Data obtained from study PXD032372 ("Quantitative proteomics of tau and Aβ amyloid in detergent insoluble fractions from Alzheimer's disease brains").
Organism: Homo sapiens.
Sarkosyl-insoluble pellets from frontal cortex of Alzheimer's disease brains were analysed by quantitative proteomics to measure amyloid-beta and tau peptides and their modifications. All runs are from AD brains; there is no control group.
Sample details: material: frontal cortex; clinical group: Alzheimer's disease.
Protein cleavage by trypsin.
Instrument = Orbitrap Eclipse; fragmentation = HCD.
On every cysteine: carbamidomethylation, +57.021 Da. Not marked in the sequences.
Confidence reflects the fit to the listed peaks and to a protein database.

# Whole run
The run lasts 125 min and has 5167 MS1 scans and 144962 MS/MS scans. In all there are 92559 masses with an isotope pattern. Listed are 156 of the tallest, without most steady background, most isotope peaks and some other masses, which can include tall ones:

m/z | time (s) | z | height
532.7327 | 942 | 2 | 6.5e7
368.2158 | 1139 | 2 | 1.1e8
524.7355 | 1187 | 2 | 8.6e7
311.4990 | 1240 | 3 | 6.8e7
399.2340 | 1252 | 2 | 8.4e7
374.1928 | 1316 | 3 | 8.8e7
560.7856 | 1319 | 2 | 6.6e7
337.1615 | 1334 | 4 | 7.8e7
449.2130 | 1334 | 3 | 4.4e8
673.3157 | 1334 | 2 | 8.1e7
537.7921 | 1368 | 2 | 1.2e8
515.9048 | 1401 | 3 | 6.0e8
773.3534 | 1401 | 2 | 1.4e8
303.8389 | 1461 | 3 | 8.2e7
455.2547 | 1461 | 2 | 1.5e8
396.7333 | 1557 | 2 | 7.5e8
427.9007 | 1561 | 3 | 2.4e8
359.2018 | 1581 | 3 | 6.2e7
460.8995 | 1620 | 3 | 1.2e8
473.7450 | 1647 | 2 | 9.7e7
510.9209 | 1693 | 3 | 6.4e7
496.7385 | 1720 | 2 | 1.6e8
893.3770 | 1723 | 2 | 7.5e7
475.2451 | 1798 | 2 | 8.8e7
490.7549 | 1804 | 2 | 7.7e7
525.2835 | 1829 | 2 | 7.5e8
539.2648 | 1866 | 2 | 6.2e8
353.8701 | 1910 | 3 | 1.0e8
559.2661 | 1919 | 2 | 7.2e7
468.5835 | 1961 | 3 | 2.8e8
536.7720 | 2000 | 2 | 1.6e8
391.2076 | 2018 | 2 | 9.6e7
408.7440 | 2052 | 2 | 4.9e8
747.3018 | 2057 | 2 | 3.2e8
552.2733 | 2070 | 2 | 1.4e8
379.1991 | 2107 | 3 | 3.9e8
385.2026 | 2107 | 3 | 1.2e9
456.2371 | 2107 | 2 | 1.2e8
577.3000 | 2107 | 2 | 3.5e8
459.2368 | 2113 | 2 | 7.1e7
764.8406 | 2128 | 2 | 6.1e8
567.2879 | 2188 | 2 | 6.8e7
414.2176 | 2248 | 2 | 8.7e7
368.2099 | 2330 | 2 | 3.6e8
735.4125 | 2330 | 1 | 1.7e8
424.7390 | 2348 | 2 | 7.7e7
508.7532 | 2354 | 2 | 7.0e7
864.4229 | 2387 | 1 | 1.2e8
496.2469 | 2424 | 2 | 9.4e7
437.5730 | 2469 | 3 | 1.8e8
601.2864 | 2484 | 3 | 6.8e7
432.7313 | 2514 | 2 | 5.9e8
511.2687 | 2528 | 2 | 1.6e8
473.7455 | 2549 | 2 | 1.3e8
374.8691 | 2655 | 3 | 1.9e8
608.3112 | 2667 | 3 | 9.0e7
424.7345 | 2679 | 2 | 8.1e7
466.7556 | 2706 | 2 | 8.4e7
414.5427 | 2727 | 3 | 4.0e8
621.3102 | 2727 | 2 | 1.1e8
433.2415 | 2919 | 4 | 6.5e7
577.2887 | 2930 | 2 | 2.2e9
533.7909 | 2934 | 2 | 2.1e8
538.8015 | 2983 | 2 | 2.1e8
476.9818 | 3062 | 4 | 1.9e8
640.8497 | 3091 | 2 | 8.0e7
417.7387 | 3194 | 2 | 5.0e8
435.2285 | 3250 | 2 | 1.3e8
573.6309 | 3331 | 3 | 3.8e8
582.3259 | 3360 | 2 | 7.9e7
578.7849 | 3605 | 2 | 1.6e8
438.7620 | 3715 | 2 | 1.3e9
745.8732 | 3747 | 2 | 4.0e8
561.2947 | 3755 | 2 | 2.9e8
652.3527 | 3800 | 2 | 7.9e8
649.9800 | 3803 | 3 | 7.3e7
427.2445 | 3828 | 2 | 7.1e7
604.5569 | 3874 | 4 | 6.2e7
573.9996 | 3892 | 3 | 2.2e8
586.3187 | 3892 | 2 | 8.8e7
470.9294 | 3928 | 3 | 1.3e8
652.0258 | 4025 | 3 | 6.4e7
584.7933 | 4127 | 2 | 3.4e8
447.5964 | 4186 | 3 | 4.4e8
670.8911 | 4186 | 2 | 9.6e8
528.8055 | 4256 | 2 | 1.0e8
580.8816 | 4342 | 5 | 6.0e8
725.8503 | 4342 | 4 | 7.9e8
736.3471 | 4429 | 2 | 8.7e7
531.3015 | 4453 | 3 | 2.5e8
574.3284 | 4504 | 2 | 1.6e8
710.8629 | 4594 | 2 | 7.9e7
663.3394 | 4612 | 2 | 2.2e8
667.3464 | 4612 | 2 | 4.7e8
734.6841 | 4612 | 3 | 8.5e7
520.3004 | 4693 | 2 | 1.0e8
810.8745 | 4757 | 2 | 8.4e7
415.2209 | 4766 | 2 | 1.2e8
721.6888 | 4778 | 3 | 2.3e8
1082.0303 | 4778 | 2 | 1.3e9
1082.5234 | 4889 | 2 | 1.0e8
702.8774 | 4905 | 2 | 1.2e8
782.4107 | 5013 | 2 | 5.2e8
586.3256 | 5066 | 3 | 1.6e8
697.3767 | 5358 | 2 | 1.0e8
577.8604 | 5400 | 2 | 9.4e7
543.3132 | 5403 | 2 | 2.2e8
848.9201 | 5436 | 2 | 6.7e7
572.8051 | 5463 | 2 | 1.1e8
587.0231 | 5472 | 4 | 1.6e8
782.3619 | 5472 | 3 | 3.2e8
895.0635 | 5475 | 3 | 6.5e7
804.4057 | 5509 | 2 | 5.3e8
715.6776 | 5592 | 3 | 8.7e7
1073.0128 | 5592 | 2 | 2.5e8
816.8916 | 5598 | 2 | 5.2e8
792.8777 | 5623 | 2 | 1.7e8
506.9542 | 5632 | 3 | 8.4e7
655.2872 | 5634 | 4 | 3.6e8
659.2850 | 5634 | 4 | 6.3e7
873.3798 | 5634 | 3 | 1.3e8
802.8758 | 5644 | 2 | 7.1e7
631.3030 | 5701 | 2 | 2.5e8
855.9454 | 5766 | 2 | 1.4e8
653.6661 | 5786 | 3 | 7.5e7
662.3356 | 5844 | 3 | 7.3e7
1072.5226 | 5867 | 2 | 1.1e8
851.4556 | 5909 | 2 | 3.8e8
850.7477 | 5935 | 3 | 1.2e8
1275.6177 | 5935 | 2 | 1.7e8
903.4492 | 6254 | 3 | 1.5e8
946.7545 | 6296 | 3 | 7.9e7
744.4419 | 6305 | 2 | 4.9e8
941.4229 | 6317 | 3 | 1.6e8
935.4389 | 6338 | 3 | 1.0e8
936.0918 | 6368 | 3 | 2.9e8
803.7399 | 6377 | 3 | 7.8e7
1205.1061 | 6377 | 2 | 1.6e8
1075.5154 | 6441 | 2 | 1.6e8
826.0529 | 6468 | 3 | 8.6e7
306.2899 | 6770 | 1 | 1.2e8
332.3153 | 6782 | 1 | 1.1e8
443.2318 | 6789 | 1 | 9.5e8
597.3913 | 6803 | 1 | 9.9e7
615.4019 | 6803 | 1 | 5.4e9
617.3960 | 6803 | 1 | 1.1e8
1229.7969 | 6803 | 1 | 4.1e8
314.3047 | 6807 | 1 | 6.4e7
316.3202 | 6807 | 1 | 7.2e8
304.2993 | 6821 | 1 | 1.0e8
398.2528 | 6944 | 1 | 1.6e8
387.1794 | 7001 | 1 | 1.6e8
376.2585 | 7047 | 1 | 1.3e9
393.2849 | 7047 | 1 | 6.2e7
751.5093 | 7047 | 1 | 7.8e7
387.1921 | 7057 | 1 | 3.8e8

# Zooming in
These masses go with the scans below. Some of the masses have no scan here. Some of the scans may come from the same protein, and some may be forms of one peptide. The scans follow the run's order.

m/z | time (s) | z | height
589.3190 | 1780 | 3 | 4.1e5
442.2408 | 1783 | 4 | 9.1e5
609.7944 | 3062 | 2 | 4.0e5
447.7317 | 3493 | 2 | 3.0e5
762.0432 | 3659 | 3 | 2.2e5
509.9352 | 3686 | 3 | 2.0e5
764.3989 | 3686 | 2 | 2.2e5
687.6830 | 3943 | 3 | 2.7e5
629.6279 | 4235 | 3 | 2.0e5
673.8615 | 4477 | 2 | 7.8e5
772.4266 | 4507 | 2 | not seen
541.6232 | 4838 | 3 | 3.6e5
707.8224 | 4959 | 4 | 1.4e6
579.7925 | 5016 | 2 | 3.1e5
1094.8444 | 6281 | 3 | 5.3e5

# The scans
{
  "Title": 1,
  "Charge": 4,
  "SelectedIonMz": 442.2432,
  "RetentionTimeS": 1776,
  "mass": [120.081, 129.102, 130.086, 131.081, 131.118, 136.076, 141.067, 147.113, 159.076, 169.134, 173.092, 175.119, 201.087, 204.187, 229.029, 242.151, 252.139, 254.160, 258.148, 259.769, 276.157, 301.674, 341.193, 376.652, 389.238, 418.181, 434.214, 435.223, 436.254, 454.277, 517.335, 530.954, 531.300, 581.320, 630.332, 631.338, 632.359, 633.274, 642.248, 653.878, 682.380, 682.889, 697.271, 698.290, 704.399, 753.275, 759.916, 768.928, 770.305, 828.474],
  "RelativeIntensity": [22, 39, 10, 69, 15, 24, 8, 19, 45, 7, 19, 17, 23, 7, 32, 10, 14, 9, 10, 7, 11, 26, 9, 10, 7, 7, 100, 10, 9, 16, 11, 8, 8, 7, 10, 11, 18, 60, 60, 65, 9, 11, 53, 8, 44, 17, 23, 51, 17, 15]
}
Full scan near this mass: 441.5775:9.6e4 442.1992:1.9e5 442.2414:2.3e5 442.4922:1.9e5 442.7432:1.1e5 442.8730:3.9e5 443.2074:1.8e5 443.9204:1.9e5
Peptide call: ASAETPRPQPVDKLEK (99%)
Source protein: RING finger protein 214 (RNF214, Q8ND24)
Fragment assignments: {"y1": 147.113, "y2": 276.157, "y3": 389.238, "y4": 517.335, "y5": 632.359, "y7": 828.474, "y11(2+)": 653.878, "y11(3+)": 436.254, "y12(2+)": 704.399, "y13(2+)": 768.928, "b2": 159.076, "y1-H2O": 129.102, "y1-NH3": 130.086, "y2-H2O": 258.148, "y13-H2O(2+)": 759.916, "b2-H2O": 141.067, "a2": 131.081, "internal-PVDKLE": 682.380}

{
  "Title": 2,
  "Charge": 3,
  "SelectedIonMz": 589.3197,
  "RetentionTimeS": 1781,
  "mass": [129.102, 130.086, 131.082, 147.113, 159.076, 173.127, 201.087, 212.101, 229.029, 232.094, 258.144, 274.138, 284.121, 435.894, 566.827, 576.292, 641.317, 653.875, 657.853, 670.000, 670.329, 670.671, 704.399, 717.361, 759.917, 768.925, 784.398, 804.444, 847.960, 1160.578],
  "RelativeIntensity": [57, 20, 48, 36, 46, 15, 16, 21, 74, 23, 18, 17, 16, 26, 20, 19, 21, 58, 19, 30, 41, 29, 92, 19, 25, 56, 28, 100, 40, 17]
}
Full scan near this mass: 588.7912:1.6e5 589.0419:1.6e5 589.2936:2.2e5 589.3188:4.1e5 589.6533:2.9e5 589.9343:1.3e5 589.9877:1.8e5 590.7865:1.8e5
Same neutral mass as scan 1, in a different charge state and at about the same time. Recurring here: scan 1's b2, y1, y11(2+), y12(2+) and y13(2+).
Peptide call: ASAETPRPQPVDKLEK (90%)
Source protein: RING finger protein 214 (RNF214, Q8ND24)
Fragment assignments: {"y1": 147.113, "y11(2+)": 653.875, "y12(2+)": 704.399, "y13(2+)": 768.925, "y14(2+)": 804.444, "y15(2+)": 847.960, "b2": 159.076, "y1-H2O": 129.102, "y1-NH3": 130.086, "y2-H2O": 258.144, "y13-H2O(2+)": 759.917, "b3-H2O": 212.101, "a2": 131.082, "internal-AE": 201.087}

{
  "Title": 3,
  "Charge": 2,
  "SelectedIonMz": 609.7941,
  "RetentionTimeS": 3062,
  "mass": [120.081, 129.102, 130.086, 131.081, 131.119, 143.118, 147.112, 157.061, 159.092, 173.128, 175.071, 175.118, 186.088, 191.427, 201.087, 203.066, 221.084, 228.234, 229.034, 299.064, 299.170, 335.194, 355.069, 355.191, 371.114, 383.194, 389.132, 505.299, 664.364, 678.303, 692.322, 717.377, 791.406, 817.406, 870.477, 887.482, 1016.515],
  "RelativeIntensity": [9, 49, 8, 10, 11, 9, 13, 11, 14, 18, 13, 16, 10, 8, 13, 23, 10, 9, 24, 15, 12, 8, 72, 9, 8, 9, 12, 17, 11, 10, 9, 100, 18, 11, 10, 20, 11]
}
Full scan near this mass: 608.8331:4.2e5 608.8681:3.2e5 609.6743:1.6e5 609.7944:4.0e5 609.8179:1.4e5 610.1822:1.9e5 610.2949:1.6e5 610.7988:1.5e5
Peptide call: SDEGLPDGLSTK (99%)
Source protein: RING finger protein 214 (RNF214, Q8ND24)
Fragment assignments: {"y1": 147.112, "y3": 335.194, "y5": 505.299, "y7": 717.377, "y9": 887.482, "y10": 1016.515, "b2": 203.066, "b4": 389.132, "y1-H2O": 129.102, "y1-NH3": 130.086, "b4-H2O": 371.114, "a2": 175.071, "internal-GLPD": 383.194}

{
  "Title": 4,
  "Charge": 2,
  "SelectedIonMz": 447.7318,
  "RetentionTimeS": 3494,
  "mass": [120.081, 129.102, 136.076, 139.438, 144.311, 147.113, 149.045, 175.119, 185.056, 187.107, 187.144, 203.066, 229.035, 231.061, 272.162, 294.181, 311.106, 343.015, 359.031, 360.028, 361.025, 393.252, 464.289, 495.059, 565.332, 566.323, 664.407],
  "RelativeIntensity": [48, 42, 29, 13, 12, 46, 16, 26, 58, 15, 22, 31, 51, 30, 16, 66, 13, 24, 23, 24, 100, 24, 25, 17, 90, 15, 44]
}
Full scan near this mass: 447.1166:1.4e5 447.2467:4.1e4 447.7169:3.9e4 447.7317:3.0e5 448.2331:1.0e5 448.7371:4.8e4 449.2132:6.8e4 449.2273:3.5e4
Peptide call: DDVTAVFK (99%)
Source protein: Hamartin (TSC1, Q92574)
Fragment assignments: {"y1": 147.113, "y2": 294.181, "y3": 393.252, "y4": 464.289, "y5": 565.332, "y6": 664.407, "b2": 231.061, "y1-H2O": 129.102, "a2": 203.066, "internal-VTA": 272.162, "immonium F": 120.081}

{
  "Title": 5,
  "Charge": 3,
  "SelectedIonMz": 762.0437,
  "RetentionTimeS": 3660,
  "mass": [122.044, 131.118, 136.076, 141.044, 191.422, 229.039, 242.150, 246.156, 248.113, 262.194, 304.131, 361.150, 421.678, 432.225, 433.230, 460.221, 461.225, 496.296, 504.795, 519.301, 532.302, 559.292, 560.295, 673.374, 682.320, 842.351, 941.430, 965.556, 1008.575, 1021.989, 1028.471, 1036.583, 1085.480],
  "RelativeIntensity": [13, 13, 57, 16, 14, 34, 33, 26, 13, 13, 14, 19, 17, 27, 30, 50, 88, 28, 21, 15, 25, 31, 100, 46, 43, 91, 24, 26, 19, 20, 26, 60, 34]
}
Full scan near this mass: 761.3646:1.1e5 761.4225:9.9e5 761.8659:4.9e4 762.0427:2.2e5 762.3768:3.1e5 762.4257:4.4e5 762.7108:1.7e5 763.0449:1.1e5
Peptide call: LQGLRPVGSGAYGSVCSAYDAR (90%)
Source protein: Mitogen-activated protein kinase 11 (MAPK11, Q15759)
Fragment assignments: {"y2": 246.156, "y6": 682.320, "y7": 842.351, "y7(2+)": 421.678, "y8": 941.430, "y10": 1085.480, "y20(2+)": 1021.989, "b2": 242.150, "b10": 965.556, "b11": 1036.583, "immonium Y": 136.076}

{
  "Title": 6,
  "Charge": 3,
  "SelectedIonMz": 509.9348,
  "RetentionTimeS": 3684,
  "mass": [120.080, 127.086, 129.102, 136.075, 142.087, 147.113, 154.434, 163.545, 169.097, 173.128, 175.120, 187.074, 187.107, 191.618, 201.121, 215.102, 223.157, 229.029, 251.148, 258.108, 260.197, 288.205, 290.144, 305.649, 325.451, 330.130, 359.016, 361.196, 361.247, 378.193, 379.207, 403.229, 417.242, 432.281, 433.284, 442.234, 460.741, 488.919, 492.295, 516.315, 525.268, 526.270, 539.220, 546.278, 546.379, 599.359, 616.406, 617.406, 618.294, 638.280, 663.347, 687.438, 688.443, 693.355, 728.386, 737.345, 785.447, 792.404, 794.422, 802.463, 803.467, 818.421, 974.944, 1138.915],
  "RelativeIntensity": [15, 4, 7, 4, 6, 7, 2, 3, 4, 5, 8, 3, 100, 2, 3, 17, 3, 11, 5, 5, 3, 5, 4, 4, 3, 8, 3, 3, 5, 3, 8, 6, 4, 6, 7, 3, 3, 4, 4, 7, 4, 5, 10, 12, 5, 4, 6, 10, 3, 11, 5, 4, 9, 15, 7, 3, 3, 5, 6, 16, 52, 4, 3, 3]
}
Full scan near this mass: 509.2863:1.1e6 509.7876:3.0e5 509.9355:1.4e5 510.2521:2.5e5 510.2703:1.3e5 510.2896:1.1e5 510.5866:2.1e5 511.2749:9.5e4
Peptide call: HLQINQTFEELR (99%)
Source protein: Signal transducer and activator of transcription 5B (STAT5B, P51692) (or a close relative)
Fragment assignments: {"y1": 175.120, "y2": 288.205, "y3": 417.242, "y4": 546.278, "y5": 693.355, "b2": 251.148, "b3": 379.207, "b4": 492.295, "b3-H2O": 361.196, "b7-NH3": 818.421, "a2": 223.157, "immonium F": 120.080}
Apparently also in the isolation window: SGHEQVVEM[Oxidation]LLDR [z=3] - y2 290.144, y3 403.229, y4 516.315, b5 539.220, y5 663.347

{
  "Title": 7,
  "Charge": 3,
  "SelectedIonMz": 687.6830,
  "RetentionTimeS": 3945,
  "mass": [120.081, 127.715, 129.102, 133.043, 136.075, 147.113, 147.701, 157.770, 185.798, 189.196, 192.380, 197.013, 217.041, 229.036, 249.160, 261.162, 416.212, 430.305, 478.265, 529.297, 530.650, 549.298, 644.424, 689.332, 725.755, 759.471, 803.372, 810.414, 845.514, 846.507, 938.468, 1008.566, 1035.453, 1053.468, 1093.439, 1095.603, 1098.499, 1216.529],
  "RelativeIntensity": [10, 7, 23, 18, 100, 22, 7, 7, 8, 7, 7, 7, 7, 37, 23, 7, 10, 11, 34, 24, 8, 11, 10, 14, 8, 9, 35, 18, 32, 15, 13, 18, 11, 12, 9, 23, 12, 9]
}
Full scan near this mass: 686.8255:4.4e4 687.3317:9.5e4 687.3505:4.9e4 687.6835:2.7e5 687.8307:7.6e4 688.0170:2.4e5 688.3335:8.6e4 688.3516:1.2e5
Peptide call: KGTEICNYSYSNTILAVK (99%)
Source protein: WD repeat domain phosphoinositide-interacting protein 2 (WIPI2, Q9Y4P8)
Fragment assignments: {"y1": 147.113, "y4": 430.305, "y6": 644.424, "y8": 845.514, "y9": 1008.566, "y10": 1095.603, "y16(2+)": 938.468, "b4": 416.212, "b5": 529.297, "b6": 689.332, "b7": 803.372, "b9": 1053.468, "b10": 1216.529, "y1-H2O": 129.102, "b9-H2O": 1035.453, "immonium C(cam)": 133.043, "immonium Y": 136.075}

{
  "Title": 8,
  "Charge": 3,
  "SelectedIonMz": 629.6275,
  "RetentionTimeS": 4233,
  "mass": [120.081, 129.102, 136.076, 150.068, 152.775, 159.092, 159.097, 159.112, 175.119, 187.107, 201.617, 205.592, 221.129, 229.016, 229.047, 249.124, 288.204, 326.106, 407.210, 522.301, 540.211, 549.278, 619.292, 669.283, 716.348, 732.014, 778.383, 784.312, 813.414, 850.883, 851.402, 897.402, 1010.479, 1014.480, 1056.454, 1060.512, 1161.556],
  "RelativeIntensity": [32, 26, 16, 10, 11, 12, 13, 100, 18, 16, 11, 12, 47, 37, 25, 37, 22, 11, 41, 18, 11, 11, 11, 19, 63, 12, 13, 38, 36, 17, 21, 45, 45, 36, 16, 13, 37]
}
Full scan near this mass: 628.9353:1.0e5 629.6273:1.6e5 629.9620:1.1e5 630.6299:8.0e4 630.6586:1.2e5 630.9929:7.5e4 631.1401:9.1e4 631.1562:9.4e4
Peptide call: SVDWTHFGGSPPSDEIR (90%)
Source protein: Hamartin (TSC1, Q92574)
Fragment assignments: {"y1": 175.119, "y2": 288.204, "y6": 716.348, "y7": 813.414, "y7(2+)": 407.210, "y10": 1014.480, "y11": 1161.556, "y15(2+)": 850.883, "b2": 187.107, "b10-H2O": 1056.454, "a2": 159.112, "immonium F": 120.081, "immonium W": 159.092}

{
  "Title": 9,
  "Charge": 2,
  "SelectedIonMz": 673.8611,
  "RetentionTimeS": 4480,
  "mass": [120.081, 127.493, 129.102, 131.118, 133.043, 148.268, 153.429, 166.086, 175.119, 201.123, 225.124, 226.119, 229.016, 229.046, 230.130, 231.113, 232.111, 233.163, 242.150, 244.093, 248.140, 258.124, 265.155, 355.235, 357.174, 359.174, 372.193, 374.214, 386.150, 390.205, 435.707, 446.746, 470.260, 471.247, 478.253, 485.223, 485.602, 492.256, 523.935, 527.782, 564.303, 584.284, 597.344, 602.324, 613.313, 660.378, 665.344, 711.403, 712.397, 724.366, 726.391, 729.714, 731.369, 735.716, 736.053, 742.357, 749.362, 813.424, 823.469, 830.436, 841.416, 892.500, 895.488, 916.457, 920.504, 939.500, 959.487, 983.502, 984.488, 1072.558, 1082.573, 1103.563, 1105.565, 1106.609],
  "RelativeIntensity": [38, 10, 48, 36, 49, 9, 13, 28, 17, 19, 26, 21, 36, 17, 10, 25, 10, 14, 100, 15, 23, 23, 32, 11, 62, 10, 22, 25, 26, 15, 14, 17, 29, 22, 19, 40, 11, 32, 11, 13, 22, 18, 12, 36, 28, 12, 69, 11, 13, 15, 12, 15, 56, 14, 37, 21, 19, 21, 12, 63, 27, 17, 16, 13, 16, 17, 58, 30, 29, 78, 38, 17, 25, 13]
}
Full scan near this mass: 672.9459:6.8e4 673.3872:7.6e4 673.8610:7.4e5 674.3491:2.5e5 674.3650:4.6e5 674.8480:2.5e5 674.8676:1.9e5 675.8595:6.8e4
Peptide call: IQDLKPQCVVF (99%)
Source protein: Diacylglycerol kinase zeta (DGKZ, Q13574)
Fragment assignments: {"y1": 166.086, "y2": 265.155, "y6": 749.362, "y9": 1105.565, "b2": 242.150, "b3": 357.174, "b4": 470.260, "b7": 823.469, "b8": 983.502, "b8(2+)": 492.256, "b9": 1082.573, "b2-NH3": 225.124, "parent-NH3(2+)": 665.344, "internal-CVV": 359.174, "internal-PQC": 386.150, "internal-PQCVV": 584.284, "immonium F": 120.081, "immonium C(cam)": 133.043}

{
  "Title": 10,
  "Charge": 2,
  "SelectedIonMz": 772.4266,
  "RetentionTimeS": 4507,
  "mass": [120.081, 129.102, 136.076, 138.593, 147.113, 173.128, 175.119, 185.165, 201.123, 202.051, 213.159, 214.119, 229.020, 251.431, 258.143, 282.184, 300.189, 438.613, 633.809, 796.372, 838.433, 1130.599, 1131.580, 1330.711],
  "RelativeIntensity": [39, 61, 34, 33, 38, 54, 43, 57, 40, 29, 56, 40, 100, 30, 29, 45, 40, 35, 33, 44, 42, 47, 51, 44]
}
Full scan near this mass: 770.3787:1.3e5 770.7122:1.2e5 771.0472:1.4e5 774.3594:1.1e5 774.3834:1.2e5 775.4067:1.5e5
Peptide call: no reliable match

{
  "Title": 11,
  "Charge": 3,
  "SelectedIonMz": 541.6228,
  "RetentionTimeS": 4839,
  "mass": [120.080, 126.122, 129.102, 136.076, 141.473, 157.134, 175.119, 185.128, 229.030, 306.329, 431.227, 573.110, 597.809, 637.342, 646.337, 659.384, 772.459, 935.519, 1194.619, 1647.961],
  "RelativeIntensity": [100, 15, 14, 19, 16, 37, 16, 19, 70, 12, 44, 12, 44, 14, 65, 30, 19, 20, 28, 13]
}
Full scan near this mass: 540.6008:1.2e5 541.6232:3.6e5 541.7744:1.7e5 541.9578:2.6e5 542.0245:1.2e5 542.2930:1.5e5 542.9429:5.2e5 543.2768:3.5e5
Peptide call: ALFPGSDYIDQLKR (99%)
Source protein: Mitogen-activated protein kinase 11 (MAPK11, Q15759)
Fragment assignments: {"y1": 175.119, "y5": 659.384, "y6": 772.459, "y7": 935.519, "y10": 1194.619, "y10(2+)": 597.809, "y11(2+)": 646.337, "y11(3+)": 431.227, "b2": 185.128, "a2": 157.134, "immonium F": 120.080, "immonium Y": 136.076}

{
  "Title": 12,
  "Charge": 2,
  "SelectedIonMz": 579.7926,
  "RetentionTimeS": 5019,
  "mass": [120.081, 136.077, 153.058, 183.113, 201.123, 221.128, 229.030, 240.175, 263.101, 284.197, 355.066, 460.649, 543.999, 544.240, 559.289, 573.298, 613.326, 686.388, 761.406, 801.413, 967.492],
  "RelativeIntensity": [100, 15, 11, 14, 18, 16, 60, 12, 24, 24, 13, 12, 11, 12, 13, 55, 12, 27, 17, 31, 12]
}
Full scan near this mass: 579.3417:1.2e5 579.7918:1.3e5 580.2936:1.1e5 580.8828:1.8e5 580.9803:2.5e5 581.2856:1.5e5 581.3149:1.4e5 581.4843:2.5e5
Peptide call: [Gln->pyro-Glu]-QVFDLSQGGPK (90%)
Source protein: Diacylglycerol kinase zeta (DGKZ, Q13574)
Fragment assignments: {"y6": 573.298, "y7": 686.388, "y8": 801.413, "a2": 183.113, "internal-LS": 201.123, "internal-FD": 263.101, "immonium F": 120.081}

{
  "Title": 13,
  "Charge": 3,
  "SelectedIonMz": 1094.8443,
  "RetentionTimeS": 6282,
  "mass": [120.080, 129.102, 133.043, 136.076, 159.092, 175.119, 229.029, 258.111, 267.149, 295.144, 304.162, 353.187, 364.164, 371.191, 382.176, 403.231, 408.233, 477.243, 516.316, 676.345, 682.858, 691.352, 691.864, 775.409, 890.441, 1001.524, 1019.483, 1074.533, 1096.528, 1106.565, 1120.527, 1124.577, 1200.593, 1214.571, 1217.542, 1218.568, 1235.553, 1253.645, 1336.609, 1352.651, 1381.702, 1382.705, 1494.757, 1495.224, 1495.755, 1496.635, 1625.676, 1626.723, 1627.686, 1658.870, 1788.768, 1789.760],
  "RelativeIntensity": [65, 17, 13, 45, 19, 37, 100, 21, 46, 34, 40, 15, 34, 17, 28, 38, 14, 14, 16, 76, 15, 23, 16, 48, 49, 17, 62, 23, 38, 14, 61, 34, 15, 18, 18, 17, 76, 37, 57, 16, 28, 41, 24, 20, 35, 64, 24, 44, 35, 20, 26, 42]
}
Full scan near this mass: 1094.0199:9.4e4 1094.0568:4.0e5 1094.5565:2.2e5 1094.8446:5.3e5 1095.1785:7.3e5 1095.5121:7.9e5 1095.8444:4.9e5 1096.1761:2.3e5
Peptide call: FFSLSSVDKLEQIYECTDTEDVCIVER (99%)
Source protein: WD repeat domain phosphoinositide-interacting protein 2 (WIPI2, Q9Y4P8)
Fragment assignments: {"y1": 175.119, "y2": 304.162, "y3": 403.231, "y4": 516.316, "y5": 676.345, "y6": 775.409, "y7": 890.441, "y8": 1019.483, "y9": 1120.527, "y10": 1235.553, "y11": 1336.609, "y12": 1496.635, "y13": 1625.676, "y14": 1788.768, "b2": 295.144, "b3": 382.176, "b11": 1253.645, "b12": 1381.702, "b12(2+)": 691.352, "y10-H2O": 1217.542, "b3-H2O": 364.164, "b4-H2O": 477.243, "a2": 267.149, "internal-LEQ": 371.191, "immonium F": 120.080, "immonium C(cam)": 133.043, "immonium Y": 136.076, "b12 M+1": 1382.705, "y14 M+1": 1789.760}

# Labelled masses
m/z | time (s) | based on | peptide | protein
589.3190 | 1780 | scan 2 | ASAETPRPQPVDKLEK | RNF214
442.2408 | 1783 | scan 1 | ASAETPRPQPVDKLEK | RNF214
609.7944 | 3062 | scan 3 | SDEGLPDGLSTK | RNF214
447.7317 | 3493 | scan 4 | DDVTAVFK | TSC1
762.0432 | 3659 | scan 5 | LQGLRPVGSGAYGSVCSAYDAR | MAPK11
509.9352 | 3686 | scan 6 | HLQINQTFEELR | STAT5B (or a close relative)
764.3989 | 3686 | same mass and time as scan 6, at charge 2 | HLQINQTFEELR | STAT5B (or a close relative)
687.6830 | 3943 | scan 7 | KGTEICNYSYSNTILAVK | WIPI2
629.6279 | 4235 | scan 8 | SVDWTHFGGSPPSDEIR | TSC1
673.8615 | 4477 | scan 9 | IQDLKPQCVVF | DGKZ
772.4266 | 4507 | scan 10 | unknown | -
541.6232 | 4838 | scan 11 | ALFPGSDYIDQLKR | MAPK11
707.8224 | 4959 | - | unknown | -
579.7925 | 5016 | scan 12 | [Gln->pyro-Glu]-QVFDLSQGGPK | DGKZ
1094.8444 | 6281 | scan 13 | FFSLSSVDKLEQIYECTDTEDVCIVER | WIPI2

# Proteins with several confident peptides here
- Scans 1, 2 and 3: 2 peptides of RING finger protein 214 (RNF214, Q8ND24). These scans cover residues 27-38 and 542-557 of its 703 residues.
- Scans 4 and 8: 2 peptides of Hamartin (TSC1, Q92574). These scans cover residues 23-30 and 673-689 of its 1164 residues.
- Scans 5 and 11: 2 peptides of Mitogen-activated protein kinase 11 (MAPK11, Q15759). These scans cover residues 24-45 and 221-234 of its 364 residues.
- Scans 7 and 13: 2 peptides of WD repeat domain phosphoinositide-interacting protein 2 (WIPI2, Q9Y4P8). These scans cover residues 55-81 and 106-123 of its 454 residues.
- Scans 9 and 12: 2 peptides of Diacylglycerol kinase zeta (DGKZ, Q13574). These scans cover residues 324-334 and 517-527 of its 928 residues.